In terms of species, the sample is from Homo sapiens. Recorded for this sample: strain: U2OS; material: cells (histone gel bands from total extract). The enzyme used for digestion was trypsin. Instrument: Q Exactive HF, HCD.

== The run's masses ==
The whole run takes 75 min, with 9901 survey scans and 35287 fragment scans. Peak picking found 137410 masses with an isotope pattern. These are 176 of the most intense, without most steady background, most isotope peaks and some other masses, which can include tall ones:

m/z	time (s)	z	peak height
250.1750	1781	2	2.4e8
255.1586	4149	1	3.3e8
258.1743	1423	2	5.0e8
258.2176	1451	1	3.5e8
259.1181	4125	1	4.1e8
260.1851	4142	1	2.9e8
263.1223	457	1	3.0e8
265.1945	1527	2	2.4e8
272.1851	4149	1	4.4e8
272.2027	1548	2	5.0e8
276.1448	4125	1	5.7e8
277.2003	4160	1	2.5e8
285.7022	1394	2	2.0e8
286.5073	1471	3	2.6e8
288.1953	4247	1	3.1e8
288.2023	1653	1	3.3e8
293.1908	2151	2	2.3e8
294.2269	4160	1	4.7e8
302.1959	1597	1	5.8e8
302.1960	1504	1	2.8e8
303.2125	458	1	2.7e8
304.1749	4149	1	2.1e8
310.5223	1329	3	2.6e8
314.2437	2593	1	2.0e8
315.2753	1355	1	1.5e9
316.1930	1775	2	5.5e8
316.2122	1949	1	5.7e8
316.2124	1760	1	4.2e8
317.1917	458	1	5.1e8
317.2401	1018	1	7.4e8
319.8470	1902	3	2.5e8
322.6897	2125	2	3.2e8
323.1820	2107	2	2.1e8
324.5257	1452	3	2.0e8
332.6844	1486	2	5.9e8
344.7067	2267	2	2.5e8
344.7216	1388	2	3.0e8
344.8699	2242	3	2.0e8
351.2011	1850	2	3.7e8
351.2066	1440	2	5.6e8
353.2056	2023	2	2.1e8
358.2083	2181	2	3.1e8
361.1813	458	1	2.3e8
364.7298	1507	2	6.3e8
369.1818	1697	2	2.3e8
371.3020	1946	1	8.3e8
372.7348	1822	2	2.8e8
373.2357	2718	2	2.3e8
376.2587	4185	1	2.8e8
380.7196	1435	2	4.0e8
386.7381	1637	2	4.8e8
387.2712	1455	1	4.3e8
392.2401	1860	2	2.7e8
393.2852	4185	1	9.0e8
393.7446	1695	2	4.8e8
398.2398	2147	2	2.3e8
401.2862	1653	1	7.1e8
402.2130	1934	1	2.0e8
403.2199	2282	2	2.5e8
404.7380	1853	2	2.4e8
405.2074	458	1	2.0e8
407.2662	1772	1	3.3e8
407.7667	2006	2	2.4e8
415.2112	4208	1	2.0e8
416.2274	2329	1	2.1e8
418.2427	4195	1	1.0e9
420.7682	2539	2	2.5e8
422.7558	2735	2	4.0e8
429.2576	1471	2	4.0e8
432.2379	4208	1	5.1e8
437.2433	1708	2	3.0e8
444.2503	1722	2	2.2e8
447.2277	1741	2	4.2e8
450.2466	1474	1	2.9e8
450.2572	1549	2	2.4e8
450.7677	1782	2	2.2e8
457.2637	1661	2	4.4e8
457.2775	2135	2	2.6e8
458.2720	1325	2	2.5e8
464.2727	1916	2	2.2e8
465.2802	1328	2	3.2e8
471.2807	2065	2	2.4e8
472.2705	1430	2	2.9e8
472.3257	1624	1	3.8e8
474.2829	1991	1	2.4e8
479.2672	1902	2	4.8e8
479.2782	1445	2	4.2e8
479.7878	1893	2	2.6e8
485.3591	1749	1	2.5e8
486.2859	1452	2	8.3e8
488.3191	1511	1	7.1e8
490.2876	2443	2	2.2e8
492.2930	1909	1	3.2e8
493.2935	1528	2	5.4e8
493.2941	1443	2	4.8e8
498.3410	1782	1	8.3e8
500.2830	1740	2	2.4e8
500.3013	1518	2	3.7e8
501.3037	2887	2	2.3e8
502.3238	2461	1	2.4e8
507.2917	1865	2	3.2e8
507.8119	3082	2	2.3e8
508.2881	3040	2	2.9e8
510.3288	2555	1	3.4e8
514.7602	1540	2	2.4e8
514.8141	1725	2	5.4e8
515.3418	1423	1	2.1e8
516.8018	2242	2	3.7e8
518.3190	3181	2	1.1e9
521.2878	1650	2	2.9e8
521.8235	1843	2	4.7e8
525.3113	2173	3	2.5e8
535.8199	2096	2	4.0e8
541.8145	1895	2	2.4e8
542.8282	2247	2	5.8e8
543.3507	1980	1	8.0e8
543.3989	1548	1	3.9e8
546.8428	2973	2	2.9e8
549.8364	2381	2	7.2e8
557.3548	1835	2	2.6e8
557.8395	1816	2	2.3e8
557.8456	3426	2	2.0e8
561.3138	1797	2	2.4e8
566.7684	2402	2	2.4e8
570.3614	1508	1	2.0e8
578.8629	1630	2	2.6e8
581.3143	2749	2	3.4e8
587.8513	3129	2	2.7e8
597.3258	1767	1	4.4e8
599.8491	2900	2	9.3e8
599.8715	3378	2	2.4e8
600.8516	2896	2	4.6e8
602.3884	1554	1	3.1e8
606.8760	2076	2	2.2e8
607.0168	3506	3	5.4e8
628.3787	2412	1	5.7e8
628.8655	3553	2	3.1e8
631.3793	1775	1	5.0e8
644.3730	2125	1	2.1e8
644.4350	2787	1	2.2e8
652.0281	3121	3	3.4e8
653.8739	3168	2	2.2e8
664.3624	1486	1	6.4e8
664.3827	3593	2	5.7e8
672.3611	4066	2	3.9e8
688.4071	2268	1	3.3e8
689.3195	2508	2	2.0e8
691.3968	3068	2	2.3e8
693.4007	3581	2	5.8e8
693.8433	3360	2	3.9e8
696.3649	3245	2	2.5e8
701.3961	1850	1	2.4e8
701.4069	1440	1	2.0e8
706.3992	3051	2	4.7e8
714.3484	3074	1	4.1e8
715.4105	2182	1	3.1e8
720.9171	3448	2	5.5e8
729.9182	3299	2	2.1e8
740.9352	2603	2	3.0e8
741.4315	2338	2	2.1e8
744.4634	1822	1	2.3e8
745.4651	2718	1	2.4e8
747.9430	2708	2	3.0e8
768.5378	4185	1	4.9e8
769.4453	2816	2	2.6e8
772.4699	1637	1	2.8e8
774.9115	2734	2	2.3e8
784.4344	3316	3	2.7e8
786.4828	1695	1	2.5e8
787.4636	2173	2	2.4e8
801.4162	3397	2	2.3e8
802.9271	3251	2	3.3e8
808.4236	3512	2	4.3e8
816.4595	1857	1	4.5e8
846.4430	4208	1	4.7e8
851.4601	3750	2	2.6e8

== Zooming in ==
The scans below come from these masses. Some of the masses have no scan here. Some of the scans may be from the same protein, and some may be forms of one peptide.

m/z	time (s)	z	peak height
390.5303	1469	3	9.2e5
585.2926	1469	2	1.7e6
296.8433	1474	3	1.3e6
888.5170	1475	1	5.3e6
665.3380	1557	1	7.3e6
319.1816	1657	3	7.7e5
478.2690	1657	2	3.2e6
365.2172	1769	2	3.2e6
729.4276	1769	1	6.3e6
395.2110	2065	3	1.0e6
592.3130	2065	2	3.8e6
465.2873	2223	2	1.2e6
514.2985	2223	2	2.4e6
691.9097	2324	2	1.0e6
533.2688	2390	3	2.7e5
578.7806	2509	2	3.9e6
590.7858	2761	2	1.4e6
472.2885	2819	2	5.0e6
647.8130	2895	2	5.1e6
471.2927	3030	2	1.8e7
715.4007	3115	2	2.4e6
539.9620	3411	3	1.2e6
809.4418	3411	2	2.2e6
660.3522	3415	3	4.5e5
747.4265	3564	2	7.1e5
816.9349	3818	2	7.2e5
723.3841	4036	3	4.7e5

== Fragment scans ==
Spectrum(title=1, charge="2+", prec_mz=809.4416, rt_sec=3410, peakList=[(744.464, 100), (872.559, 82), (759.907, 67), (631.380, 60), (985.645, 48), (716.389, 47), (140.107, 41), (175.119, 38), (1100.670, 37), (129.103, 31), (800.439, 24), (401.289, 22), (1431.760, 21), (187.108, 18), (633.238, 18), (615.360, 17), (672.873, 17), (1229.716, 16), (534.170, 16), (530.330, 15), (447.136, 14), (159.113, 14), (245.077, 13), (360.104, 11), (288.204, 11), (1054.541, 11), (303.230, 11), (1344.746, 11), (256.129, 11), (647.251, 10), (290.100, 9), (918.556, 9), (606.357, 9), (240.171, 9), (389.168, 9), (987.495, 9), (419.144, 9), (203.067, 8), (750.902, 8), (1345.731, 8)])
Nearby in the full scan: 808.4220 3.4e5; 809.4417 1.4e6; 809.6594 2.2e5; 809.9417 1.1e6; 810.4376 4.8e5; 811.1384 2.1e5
Peak annotations: y1 (175.119); y2 (288.204); y3 (401.289); y4 (530.330); y5 (631.380); y6 (744.464); y7 (872.559); y8 (985.645); y9 (1100.670); y10 (1229.716); y10(2+) (615.360); y11 (1344.746); y11(2+) (672.873); y12 (1431.760); y12(2+) (716.389); y13(2+) (759.907); b2 (187.108); b4 (389.168); b6 (633.238); b9 (987.495); y10-18(2+) (606.357); y13-18(2+) (750.902); b3-18 (256.129); a2 (159.113); parent-18(2+) (800.439); int. SD (203.067); int. DE (245.077); int. SSD (290.100); int. DED (360.104); int. SSDE (419.144); int. SDED (447.136)
Assignment: VSSDEDLKLTELLR (firm, 99%)
Source protein: Sorting nexin-5 (SNX5, Q9Y5X3)

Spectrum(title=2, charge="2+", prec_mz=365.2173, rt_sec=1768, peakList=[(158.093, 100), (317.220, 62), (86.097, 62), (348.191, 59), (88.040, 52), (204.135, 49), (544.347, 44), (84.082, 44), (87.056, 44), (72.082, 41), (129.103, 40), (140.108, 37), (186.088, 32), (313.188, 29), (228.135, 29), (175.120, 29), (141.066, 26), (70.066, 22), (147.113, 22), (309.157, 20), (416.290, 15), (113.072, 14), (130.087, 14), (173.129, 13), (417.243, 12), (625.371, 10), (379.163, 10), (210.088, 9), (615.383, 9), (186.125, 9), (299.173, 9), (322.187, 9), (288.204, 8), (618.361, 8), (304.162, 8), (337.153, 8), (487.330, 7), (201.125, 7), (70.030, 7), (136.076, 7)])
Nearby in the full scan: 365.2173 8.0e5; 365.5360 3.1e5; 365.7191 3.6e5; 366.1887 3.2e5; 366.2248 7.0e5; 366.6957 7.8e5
Peak annotations: y1 (147.113); y2 (204.135); y3 (317.220); y4 (416.290); y5 (487.330); y6 (544.347); y7 (615.383); b2 (186.088); y1-18 (129.103); y1-17 (130.087); y2-18 (186.125); a1 (87.056); a2 (158.093); int. GAV (228.135); int. AGAV (299.173); V immonium (72.082); K-17 immonium (84.082); L/I immonium (86.097)
Assignment: NAGAVIGK (firm, 99%)
Source protein: Heterogeneous nuclear ribonucleoprotein K (HNRNPK, P61978)

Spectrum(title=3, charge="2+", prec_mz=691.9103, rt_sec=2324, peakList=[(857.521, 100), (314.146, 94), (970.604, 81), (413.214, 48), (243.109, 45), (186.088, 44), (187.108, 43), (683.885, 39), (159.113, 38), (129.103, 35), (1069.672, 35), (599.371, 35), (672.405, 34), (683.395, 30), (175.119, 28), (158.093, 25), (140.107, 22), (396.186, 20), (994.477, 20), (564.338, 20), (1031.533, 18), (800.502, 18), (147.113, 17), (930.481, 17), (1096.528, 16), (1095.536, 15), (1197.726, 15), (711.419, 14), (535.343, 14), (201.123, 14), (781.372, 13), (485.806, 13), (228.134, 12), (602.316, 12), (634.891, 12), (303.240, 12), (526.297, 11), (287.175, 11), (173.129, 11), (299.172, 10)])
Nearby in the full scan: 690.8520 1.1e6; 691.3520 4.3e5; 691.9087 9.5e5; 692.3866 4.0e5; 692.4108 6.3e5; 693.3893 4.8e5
Relative to scan 2, the neutral mass is about 653.39 Da heavier. Recurring here: scan 2's b2 and y1. Shifted by that mass: scan 2's y2 to 857.521 (y8 here), y3 to 970.604 (y9 here), y4 to 1069.672 (y10 here), y6 to 1197.726 (y12 here).
Peak annotations: y1 (147.113); y6 (672.405); y7 (800.502); y8 (857.521); y9 (970.604); y9(2+) (485.806); y10 (1069.672); y10(2+) (535.343); y12 (1197.726); y12(2+) (599.371); y13(2+) (634.891); b2 (186.088); b3 (243.109); b4 (314.146); b5 (413.214); b6 (526.297); b8 (711.419); y1-18 (129.103); b5-17 (396.186); a2 (158.093); parent-17(2+) (683.395); int. NI (228.134); int. K[Propionyl]N (299.172)
Assignment: NAGAVIGKGGK[Propionyl]NIK (fair, 80%)
Source protein: Heterogeneous nuclear ribonucleoprotein K (HNRNPK, P61978), if the peptide is right

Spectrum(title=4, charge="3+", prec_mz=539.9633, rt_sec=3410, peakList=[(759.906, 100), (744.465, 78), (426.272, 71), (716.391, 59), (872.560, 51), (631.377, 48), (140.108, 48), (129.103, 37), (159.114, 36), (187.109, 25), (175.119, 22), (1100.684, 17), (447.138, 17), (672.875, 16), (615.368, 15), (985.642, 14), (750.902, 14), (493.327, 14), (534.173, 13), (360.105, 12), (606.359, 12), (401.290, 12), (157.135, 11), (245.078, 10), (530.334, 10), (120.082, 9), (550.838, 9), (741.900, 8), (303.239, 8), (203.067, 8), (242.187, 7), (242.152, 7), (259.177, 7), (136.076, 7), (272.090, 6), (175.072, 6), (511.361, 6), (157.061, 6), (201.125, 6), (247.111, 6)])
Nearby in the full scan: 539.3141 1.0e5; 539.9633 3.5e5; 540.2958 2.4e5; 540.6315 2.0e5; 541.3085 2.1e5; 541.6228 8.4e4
Same neutral mass as scan 1, at another charge and at about the same time. The peaks in common include that scan's y6, y7, y8, y9, y10(2+), y11(2+), y12(2+) and y13(2+).
Peak annotations: y1 (175.119); y3 (401.290); y4 (530.334); y5 (631.377); y6 (744.465); y7 (872.560); y8 (985.642); y8(2+) (493.327); y9 (1100.684); y9(2+) (550.838); y10(2+) (615.368); y11(2+) (672.875); y12(2+) (716.391); y13(2+) (759.906); b2 (187.109); y10-18(2+) (606.359); y13-18(2+) (750.902); a2 (159.114); int. SS-18 (157.061); int. SS (175.072); int. SD (203.067); int. LK (242.187); int. DE (245.078); int. DED (360.105); int. SDED (447.138)
Assignment: VSSDEDLKLTELLR (firm, 99%)
Source protein: Sorting nexin-5 (SNX5, Q9Y5X3)

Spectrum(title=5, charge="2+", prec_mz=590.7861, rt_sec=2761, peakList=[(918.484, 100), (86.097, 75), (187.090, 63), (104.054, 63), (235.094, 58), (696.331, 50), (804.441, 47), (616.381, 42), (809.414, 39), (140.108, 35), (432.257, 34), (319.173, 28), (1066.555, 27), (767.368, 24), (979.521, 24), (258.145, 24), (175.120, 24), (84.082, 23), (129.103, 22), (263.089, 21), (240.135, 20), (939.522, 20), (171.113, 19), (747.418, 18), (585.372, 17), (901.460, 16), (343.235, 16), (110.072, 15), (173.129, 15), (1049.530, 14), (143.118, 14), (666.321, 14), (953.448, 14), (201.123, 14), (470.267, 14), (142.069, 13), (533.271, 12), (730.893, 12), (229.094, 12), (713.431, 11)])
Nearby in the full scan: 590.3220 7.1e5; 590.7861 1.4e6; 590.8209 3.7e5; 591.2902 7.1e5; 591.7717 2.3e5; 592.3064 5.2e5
Peak annotations: y1 (175.120); y3 (319.173); y4 (432.257); y5 (616.381); y6 (747.418); y7 (804.441); y8 (918.484); y9 (1049.530); b2 (263.089); y8-17 (901.460); a2 (235.094); int. LS-28 (173.129); int. LS (201.123); int. LSG-18 (240.135); int. LSG (258.145); L/I immonium (86.097); M immonium (104.054)
Assignment: MMNGMK[Propionyl]LSGR (good, 90%)
Source protein: Heterogeneous nuclear ribonucleoprotein M (HNRNPM, P52272)

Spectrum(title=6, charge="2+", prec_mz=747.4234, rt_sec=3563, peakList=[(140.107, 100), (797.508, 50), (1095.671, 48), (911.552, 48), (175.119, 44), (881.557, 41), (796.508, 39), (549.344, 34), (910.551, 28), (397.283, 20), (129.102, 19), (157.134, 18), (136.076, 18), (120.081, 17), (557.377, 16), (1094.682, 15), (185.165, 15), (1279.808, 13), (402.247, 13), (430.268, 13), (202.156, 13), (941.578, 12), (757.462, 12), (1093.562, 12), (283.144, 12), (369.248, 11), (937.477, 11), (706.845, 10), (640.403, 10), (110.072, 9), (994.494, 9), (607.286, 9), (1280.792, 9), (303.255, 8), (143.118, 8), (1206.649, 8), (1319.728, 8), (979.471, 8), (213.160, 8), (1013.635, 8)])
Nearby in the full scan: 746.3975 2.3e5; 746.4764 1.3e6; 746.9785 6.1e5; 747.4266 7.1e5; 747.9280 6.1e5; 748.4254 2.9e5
Peak annotations: y1 (175.119); y5 (557.377); y7 (757.462); y9 (941.578); y10(2+) (549.344); b9 (937.477); b10 (994.494); b11 (1093.562); b12 (1206.649); b13 (1319.728); b6-17 (607.286)
Assignment: [Gln->pyro-Glu]-QAVDRALAEGVLLR (firm, 99%)
Source protein: Glutathione synthetase (GSS, P48637)

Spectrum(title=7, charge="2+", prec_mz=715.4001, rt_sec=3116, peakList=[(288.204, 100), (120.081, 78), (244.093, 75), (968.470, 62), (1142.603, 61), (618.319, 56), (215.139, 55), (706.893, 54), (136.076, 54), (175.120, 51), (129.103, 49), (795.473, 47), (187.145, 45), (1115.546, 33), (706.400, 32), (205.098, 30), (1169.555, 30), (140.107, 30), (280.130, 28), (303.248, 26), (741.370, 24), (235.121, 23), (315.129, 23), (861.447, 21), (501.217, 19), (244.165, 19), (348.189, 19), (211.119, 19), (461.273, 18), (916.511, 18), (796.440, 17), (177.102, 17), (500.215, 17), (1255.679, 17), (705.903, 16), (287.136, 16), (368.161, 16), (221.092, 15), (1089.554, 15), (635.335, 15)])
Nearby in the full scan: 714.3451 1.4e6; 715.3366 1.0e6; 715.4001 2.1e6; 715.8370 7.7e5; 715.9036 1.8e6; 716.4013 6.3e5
Peak annotations: y1 (175.120); y2 (288.204); y7 (795.473); b5 (635.335); b8 (916.511); b10 (1142.603); b11 (1255.679); parent-18(2+) (706.400); parent-17(2+) (706.893); F immonium (120.081); Y immonium (136.076)
Assignment: APFYRPLAPELR (good, 90%)
Source protein: RCC1 domain-containing protein 1 (RCCD1, A6NED2)
Probable second peptide in the scan: AGDAFGDTSFLNSK/2 at m/z 715.33, with b3 (244.093); b4 (315.129); y3 (348.189); y4 (461.273); y9 (968.470); y10 (1115.546)

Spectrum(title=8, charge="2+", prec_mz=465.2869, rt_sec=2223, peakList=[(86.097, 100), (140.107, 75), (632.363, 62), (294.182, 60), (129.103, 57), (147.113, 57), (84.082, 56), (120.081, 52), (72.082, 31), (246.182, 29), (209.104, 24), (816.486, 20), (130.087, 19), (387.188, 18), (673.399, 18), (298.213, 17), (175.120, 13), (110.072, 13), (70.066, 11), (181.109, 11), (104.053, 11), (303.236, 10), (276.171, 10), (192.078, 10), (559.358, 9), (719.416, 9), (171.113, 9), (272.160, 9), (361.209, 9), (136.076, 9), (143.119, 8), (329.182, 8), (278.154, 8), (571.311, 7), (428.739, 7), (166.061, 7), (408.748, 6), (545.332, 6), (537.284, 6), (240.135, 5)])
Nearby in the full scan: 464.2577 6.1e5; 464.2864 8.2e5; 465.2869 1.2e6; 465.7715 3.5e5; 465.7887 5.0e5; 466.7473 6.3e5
Peak annotations: y1 (147.113); y2 (246.182); y3 (361.209); y4 (545.332); y5 (632.363); y6 (816.486); y6(2+) (408.748); b2 (298.213); y1-18 (129.103); y1-17 (130.087); int. SK[Propionyl]D (387.188); int. K[Propionyl]SK[Propionyl]D (571.311); V immonium (72.082); K-17 immonium (84.082); L/I immonium (86.097)
Assignment: LK[Propionyl]SK[Propionyl]DVK (good, 90%)
Source protein: Sorting nexin-5 (SNX5, Q9Y5X3)

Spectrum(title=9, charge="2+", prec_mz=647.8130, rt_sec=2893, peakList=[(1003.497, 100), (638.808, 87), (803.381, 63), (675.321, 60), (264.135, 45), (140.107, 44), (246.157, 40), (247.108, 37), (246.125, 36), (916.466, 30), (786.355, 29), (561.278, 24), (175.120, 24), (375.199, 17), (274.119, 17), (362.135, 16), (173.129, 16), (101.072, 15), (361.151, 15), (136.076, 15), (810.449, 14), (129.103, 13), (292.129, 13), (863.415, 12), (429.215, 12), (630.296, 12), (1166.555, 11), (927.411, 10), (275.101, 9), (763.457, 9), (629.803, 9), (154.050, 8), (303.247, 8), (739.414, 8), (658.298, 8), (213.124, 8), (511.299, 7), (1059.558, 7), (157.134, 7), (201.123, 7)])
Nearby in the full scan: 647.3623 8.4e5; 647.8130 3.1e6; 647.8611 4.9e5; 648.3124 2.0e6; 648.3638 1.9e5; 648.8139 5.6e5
Peak annotations: y1 (175.120); y2 (246.157); y3 (375.199); y4 (561.278); y5 (675.321); y6 (803.381); y7 (916.466); y8 (1003.497); y9 (1166.555); b2 (292.129); y5-17 (658.298); y6-17 (786.355); b2-18 (274.119); b2-17 (275.101); b3-18 (361.151); b3-17 (362.135); a1 (101.072); a2 (264.135); parent-18(2+) (638.808); int. SL-28 (173.129); int. SL (201.123); Y immonium (136.076)
Assignment: QYSLQNWEAR (firm, 99%)
Source protein: Glutathione synthetase (GSS, P48637)

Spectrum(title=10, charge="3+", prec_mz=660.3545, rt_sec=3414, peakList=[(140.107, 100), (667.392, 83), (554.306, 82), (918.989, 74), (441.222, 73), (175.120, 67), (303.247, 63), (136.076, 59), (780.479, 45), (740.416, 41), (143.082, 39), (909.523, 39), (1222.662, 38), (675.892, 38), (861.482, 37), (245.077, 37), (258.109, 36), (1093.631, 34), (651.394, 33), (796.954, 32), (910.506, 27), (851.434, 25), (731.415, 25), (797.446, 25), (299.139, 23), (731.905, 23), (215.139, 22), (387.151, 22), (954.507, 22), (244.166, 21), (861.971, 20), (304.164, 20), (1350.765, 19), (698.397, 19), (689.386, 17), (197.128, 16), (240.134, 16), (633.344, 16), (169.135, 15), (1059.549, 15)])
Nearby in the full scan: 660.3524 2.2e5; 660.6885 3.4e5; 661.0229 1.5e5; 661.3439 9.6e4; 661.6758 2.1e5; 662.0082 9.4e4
Peak annotations: y1 (175.120); y2 (304.164); y3 (441.222); y4 (554.306); y5 (667.392); y6 (780.479); y7 (909.523); y8 (1093.631); y9 (1222.662); y10 (1350.765); y10(2+) (675.892); y11(2+) (740.416); y12(2+) (796.954); y13(2+) (861.482); y14(2+) (918.989); y15(2+) (954.507); b2 (143.082); b3 (258.109); b4 (387.151); y11-18(2+) (731.415); y11-17(2+) (731.905); int. DE (245.077)
Assignment: AADEIEKEK[Propionyl]ELLIHER (fair, 80%); alternatively AADEIEK[Propionyl]EKELLIHER (speculative, 10%)
The site of the modification is ambiguous.
Source protein: Ubiquitin thioesterase otulin (OTULIN, Q96BN8)

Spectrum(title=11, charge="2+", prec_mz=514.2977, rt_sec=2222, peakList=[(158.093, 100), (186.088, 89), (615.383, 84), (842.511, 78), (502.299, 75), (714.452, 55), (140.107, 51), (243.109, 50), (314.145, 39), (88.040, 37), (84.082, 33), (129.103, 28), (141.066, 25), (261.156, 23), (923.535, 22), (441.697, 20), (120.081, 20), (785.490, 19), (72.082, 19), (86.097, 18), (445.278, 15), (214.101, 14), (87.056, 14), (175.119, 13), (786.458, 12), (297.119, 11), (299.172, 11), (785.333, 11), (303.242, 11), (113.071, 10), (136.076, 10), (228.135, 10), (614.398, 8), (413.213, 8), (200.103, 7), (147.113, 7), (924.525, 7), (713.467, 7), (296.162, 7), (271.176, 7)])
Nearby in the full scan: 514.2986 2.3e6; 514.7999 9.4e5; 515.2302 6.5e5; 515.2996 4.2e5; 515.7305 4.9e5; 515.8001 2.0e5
Relative to scan 2, the neutral mass is about 298.16 Da heavier. Shared peaks include scan 2's b2 and y1. Moved by the same mass: that scan's y2 to 502.299 (y5 here), y3 to 615.383 (y6 here), y4 to 714.452 (y7 here), y5 to 785.490 (y8 here), y6 to 842.511 (y9 here).
Peak annotations: y1 (147.113); y3 (261.156); y4 (445.278); y5 (502.299); y6 (615.383); y7 (714.452); y8 (785.490); y9 (842.511); b2 (186.088); b3 (243.109); b4 (314.145); b5 (413.213); y1-18 (129.103); b4-17 (297.119); a1 (87.056); a2 (158.093); int. AGA (200.103); int. GAV (228.135); int. GK[Propionyl]G (299.172); V immonium (72.082); K-17 immonium (84.082); L/I immonium (86.097)
Assignment: NAGAVIGK[Propionyl]GGK (good, 90%)
Source protein: Heterogeneous nuclear ribonucleoprotein K (HNRNPK, P61978)

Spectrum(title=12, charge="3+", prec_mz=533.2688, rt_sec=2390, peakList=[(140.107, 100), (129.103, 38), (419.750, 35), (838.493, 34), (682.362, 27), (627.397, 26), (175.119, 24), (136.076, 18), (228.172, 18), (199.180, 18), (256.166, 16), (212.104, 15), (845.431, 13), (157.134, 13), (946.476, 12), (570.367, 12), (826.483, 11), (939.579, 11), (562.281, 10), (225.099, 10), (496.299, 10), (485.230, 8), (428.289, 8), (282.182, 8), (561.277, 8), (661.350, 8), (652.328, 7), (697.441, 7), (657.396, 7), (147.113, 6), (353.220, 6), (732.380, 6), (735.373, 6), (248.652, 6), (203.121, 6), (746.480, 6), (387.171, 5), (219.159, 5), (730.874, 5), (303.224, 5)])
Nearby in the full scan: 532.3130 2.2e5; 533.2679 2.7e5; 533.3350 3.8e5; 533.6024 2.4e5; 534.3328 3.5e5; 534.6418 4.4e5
Peak annotations: y1 (175.119); y3 (496.299); y3(2+) (248.652); y5 (682.362); y6 (845.431); y7 (946.476); y11(2+) (730.874); b2 (225.099); b5 (652.328); Y immonium (136.076)
Assignment: HSWGK[Propionyl]TYGEHK[Propionyl]R (good, 85%)
Source protein: N-acetylneuraminate-9-phosphate synthase (NANS, Q9NR45)

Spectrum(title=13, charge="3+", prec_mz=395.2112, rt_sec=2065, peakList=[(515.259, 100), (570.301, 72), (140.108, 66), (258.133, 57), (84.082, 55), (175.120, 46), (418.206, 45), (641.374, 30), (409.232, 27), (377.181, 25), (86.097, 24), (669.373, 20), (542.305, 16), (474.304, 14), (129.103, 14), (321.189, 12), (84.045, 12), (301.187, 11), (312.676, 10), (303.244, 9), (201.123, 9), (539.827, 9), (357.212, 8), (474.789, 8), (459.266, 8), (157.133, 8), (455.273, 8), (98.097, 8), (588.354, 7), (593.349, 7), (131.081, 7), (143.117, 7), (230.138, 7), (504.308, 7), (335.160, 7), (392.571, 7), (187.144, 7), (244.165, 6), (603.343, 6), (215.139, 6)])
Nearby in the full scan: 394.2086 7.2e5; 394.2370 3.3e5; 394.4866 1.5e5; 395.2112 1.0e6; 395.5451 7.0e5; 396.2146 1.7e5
Peak annotations: y1 (175.120); y4 (418.206); y5 (515.259); y5(2+) (258.133); b5 (570.301); b6 (669.373); a2 (201.123); a5 (542.305); a6 (641.374); int. LRGQ (455.273); E-18 immonium (84.045); L/I immonium (86.097)
Assignment: DLRGQVPGGER (good, 90%)
Source protein: Mapk-regulated corepressor-interacting protein 1 (MCRIP1, C9JLW8)

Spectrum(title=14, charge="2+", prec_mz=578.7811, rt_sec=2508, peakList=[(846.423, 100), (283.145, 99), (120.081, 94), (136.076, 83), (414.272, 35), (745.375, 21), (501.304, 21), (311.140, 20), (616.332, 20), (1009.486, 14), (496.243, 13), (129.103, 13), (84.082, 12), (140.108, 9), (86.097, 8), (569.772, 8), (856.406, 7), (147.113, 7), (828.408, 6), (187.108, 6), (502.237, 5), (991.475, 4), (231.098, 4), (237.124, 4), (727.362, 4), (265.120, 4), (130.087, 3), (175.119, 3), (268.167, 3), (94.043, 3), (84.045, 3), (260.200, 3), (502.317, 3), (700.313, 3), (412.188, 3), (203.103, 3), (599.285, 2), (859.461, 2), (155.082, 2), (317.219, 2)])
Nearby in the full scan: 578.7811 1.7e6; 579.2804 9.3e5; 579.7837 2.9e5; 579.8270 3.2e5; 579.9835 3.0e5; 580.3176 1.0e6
Peak annotations: y1 (147.113); y2 (260.200); y3 (317.219); y4 (414.272); y5 (501.304); y6 (616.332); y7 (745.375); y8 (846.423); y9 (1009.486); b2 (311.140); b3 (412.188); y1-18 (129.103); y1-17 (130.087); y7-18 (727.362); y8-18 (828.408); y9-18 (991.475); y9-18(2+) (496.243); a2 (283.145); parent-18(2+) (569.772); int. PG (155.082); int. TE-28 (203.103); int. TE (231.098); int. YT-28 (237.124); int. YT (265.120); int. PGL (268.167); E-18 immonium (84.045); K-17 immonium (84.082); L/I immonium (86.097); F immonium (120.081); Y immonium (136.076)
Assignment: FYTEDSPGLK (firm, 99%)
Source protein: Protein transport protein Sec61 subunit beta (SEC61B, P60468)

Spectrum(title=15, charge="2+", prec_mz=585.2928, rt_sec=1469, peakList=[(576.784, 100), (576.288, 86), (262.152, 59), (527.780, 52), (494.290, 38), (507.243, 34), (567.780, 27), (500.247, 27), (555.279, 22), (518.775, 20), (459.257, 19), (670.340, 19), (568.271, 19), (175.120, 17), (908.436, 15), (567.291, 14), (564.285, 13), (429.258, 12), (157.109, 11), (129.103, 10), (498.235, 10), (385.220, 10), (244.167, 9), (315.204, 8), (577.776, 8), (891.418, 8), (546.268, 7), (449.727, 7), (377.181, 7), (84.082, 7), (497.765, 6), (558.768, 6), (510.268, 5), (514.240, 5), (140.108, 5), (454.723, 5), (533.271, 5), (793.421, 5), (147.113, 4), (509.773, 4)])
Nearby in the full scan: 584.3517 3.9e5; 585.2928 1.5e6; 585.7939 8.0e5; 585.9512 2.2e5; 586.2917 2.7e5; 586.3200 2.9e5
Peak annotations: y1 (175.120); y2 (262.152); y3 (377.181); y5 (670.340); y8(2+) (527.780); b3 (385.220); b4 (500.247); b7 (908.436); b7(2+) (454.723); b8(2+) (498.235); y1-18 (157.109); y8-18(2+) (518.775); b7-17 (891.418); parent-18(2+) (576.288); parent-17(2+) (576.784)
Assignment: DLRDHRDSR (firm, 98%)
Source protein: Nuclear receptor coactivator 5 (NCOA5, Q9HCD5)

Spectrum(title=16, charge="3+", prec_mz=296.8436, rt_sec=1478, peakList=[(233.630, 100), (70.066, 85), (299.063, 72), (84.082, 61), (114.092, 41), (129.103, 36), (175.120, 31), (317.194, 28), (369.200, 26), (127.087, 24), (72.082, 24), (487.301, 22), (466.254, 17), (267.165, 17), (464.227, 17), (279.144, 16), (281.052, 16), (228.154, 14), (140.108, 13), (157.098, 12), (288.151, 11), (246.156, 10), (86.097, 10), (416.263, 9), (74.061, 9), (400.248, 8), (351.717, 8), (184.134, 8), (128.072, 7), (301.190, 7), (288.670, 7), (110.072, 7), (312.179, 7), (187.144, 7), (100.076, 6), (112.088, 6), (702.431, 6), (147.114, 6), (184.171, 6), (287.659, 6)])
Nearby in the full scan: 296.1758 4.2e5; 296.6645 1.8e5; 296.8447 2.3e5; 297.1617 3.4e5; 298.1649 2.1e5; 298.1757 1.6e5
Peak annotations: y1 (175.120); y2 (246.156); y3 (317.194); y4 (416.263); y5 (487.301); y7 (702.431); y7(2+) (351.717); y8(2+) (400.248); y8(3+) (267.165); b7-18(2+) (312.179); a2 (157.098); P immonium (70.066); V immonium (72.082); K-17 immonium (84.082); R-17 immonium (112.088)
Assignment: SPSKAVAAR selected as M+2 (firm, 99%)
Source protein: Protein transport protein Sec61 subunit beta (SEC61B, P60468)

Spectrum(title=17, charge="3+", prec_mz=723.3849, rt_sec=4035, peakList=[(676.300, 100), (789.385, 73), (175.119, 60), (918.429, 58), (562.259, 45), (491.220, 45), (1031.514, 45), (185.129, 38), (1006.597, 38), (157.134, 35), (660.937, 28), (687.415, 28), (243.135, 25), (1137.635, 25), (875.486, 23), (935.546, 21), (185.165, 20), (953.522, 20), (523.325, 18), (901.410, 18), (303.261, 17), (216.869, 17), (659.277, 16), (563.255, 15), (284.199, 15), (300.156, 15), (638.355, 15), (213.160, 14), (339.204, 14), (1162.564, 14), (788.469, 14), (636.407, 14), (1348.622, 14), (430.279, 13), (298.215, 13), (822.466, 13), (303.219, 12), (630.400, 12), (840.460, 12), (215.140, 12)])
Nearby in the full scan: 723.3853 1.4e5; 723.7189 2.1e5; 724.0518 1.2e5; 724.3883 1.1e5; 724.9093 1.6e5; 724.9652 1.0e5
Peak annotations: y1 (175.119); y4 (491.220); y5 (562.259); y6 (676.300); y7 (789.385); y8 (918.429); y9 (1031.514); y10 (1162.564); y12 (1348.622); b2 (185.129); b3 (298.215); b6 (523.325); b7 (636.407); b9 (935.546); b10 (1006.597); b11 (1137.635); y6-17 (659.277); y8-17 (901.410); a2 (157.134); int. LE-28 (215.140); int. LE (243.135); int. LLG (284.199); int. K[Propionyl]D (300.156); int. LGPA (339.204)
Assignment: ALLGPALK[Propionyl]DAMLELNASNDR (good, 90%)
Source protein: Replication factor C subunit 2 (RFC2, P35250)

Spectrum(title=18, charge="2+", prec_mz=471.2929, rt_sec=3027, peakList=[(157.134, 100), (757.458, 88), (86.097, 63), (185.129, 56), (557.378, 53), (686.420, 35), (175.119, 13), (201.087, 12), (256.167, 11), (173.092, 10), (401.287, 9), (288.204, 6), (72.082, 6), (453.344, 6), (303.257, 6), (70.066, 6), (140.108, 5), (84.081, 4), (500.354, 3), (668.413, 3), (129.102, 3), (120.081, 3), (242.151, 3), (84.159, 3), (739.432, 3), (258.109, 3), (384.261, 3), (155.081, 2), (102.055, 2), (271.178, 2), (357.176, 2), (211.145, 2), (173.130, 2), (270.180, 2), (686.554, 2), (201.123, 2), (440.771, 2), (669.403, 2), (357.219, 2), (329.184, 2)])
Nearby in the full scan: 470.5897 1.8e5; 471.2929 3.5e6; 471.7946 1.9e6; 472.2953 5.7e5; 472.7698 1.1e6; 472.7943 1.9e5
Against scan 6, the neutral mass is about 552.26 Da lighter. Shared peaks include that scan's y1, y5 and y7.
Peak annotations: y1 (175.119); y2 (288.204); y3 (401.287); y4 (500.354); y5 (557.378); y6 (686.420); y7 (757.458); b2 (185.129); b3 (256.167); y2-17 (271.178); y3-17 (384.261); y6-18 (668.413); a2 (157.134); int. AE-28 (173.092); int. AE (201.087); int. AEG (258.109); int. GVL (270.180); int. AEGV (357.176); V immonium (72.082); L/I immonium (86.097); E immonium (102.055)
Assignment: ALAEGVLLR (firm, 99%)
Source protein: Glutathione synthetase (GSS, P48637)

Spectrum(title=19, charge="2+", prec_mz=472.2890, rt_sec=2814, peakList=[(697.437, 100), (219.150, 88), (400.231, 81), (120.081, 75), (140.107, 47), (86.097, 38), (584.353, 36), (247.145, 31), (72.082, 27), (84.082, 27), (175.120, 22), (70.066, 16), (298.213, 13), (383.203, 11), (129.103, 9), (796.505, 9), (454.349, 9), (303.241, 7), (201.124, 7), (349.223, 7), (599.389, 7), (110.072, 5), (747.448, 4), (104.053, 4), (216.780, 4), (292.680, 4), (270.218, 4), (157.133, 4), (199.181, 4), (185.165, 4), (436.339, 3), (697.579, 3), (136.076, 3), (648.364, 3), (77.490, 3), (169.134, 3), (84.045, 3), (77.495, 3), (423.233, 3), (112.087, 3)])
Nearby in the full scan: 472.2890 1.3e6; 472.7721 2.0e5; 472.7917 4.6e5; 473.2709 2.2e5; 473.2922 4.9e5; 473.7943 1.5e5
Peak annotations: y1 (175.120); y3 (400.231); y4 (584.353); y4(2+) (292.680); y5 (697.437); y5(2+) (349.223); y6 (796.505); b2 (247.145); y3-17 (383.203); a2 (219.150); int. LK[Propionyl]-28 (270.218); int. LK[Propionyl] (298.213); P immonium (70.066); V immonium (72.082); Q-17 immonium (84.045); L/I immonium (86.097); R-17 immonium (112.087); F immonium (120.081)
Assignment: FVLK[Propionyl]PQR (good, 90%)
Source protein: Glutathione synthetase (GSS, P48637)

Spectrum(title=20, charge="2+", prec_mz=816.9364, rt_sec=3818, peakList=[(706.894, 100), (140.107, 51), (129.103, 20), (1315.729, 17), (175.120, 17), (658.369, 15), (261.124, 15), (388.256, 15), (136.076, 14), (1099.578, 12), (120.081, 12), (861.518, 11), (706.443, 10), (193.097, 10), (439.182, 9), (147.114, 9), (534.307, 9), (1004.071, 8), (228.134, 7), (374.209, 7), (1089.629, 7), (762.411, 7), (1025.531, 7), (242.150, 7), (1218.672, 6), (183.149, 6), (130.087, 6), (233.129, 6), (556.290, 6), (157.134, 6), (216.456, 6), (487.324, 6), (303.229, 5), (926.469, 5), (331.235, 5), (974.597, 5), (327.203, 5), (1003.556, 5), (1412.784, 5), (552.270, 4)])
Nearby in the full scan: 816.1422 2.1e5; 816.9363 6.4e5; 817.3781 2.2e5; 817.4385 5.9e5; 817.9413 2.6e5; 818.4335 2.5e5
Peak annotations: y1 (147.114); y2 (331.235); y3 (388.256); y4 (487.324); y7 (861.518); y8 (974.597); y9 (1089.629); y10 (1218.672); y11 (1315.729); y11(2+) (658.369); y12 (1412.784); y12(2+) (706.894); y1-18 (129.103); y1-17 (130.087); a2 (193.097); int. NL (228.134); int. YP-28 (233.129); int. GK[Propionyl] (242.150); int. YP (261.124); int. NLV (327.203); int. PPED (439.182); int. PPEDI (552.270); F immonium (120.081); Y immonium (136.076)
Assignment: GYPPEDIFNLVGK[Propionyl]K (good, 90%)
Source protein: N-acetylneuraminate-9-phosphate synthase (NANS, Q9NR45)

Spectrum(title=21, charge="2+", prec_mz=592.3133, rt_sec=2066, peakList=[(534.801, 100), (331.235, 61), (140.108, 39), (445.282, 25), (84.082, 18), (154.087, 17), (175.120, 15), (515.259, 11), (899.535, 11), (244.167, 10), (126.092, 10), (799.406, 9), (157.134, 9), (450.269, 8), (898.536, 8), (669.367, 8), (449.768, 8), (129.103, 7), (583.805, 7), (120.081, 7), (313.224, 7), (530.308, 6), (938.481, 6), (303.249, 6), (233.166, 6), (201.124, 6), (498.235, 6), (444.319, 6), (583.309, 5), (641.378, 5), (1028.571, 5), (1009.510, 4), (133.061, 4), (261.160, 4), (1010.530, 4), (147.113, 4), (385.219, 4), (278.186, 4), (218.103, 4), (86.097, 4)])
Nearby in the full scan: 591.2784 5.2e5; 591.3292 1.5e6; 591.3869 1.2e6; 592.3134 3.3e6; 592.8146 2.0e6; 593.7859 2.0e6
The same neutral mass as scan 13, at another charge and at about the same time. Recurring here: scan 13's b6, y1 and y5.
Peak annotations: y1 (175.120); y5 (515.259); y8 (799.406); y10(2+) (534.801); b3 (385.219); b6 (669.367); b10 (1009.510); y5-17 (498.235); y9-17 (938.481); a2 (201.124); a6 (641.378); parent-18(2+) (583.309); parent-17(2+) (583.805); L/I immonium (86.097)
Assignment: DLRGQVPGGER (good, 90%)
Source protein: Mapk-regulated corepressor-interacting protein 1 (MCRIP1, C9JLW8)

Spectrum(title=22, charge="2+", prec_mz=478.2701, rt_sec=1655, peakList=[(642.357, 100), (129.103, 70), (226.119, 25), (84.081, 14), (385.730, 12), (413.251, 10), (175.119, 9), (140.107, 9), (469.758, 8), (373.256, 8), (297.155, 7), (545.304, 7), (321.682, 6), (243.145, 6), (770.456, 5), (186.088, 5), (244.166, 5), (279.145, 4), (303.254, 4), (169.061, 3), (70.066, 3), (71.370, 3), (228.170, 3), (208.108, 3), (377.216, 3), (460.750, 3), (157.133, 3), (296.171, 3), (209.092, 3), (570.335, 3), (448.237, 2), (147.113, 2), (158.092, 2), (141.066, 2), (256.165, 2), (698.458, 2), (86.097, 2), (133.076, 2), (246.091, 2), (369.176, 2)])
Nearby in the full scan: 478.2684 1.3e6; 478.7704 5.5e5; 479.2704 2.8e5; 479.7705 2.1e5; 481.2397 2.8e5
Peak annotations: y1 (175.119); y3 (373.256); y5 (545.304); y6 (642.357); y6(2+) (321.682); y7 (770.456); y7(2+) (385.730); b2 (186.088); y7-17(2+) (377.216); b2-17 (169.061); b3-18 (296.171); b3-17 (297.155); b5-17(2+) (226.119); a2 (158.092); parent-17(2+) (469.758); int. NK (243.145); int. PGDV (369.176); P immonium (70.066); K-17 immonium (84.081)
Assignment: ANKPGDVVR (firm, 99%)
Source protein: Cytosol aminopeptidase (LAP3, P28838)

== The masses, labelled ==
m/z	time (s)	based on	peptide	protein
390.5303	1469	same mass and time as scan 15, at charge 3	DLRDHRDSR	NCOA5
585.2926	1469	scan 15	DLRDHRDSR	NCOA5
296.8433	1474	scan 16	SPSKAVAAR selected as M+2	SEC61B
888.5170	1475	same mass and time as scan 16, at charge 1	SPSKAVAAR selected as M+2	SEC61B
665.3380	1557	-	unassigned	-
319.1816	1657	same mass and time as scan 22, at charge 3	ANKPGDVVR	LAP3
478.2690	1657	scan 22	ANKPGDVVR	LAP3
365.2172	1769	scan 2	NAGAVIGK	HNRNPK
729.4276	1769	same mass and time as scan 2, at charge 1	NAGAVIGK	HNRNPK
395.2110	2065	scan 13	DLRGQVPGGER	MCRIP1
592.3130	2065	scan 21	DLRGQVPGGER	MCRIP1
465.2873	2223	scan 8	LK[Propionyl]SK[Propionyl]DVK	SNX5
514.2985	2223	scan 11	NAGAVIGK[Propionyl]GGK	HNRNPK
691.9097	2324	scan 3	NAGAVIGKGGK[Propionyl]NIK (uncertain)	HNRNPK, if the peptide is right
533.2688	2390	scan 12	HSWGK[Propionyl]TYGEHK[Propionyl]R	NANS
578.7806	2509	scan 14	FYTEDSPGLK	SEC61B
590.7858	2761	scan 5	MMNGMK[Propionyl]LSGR	HNRNPM
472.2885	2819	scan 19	FVLK[Propionyl]PQR	GSS
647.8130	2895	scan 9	QYSLQNWEAR	GSS
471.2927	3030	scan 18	ALAEGVLLR	GSS
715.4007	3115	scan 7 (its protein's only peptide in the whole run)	APFYRPLAPELR	RCCD1 (rests on one peptide)
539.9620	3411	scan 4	VSSDEDLKLTELLR	SNX5
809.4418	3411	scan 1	VSSDEDLKLTELLR	SNX5
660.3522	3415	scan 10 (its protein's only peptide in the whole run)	AADEIEKEK[Propionyl]ELLIHER (site uncertain)	OTULIN (rests on one peptide)
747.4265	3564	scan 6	[Gln->pyro-Glu]-QAVDRALAEGVLLR	GSS
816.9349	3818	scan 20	GYPPEDIFNLVGK[Propionyl]K	NANS
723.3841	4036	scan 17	ALLGPALK[Propionyl]DAMLELNASNDR	RFC2

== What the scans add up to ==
- Scans 1, 4 and 8: 2 peptides of Sorting nexin-5 (SNX5, Q9Y5X3). These scans cover residues 283-296 and 331-337 of its 404 residues.
- Scans 2 and 11: 2 peptides of Heterogeneous nuclear ribonucleoprotein K (HNRNPK, P61978). These scans cover residues 53-63 of its 463 residues. Scan 3 may belong here too.
- Scans 6, 9, 18 and 19: 4 peptides of Glutathione synthetase (GSS, P48637). These scans cover residues 21-34, 274-283 and 361-367 of its 474 residues.
- Scans 12 and 20: 2 peptides of N-acetylneuraminate-9-phosphate synthase (NANS, Q9NR45). These scans cover residues 75-86 and 321-334 of its 359 residues.
- Scans 14 and 16: 2 peptides of Protein transport protein Sec61 subunit beta (SEC61B, P60468). These scans cover residues 17-25 and 58-67 of its 96 residues.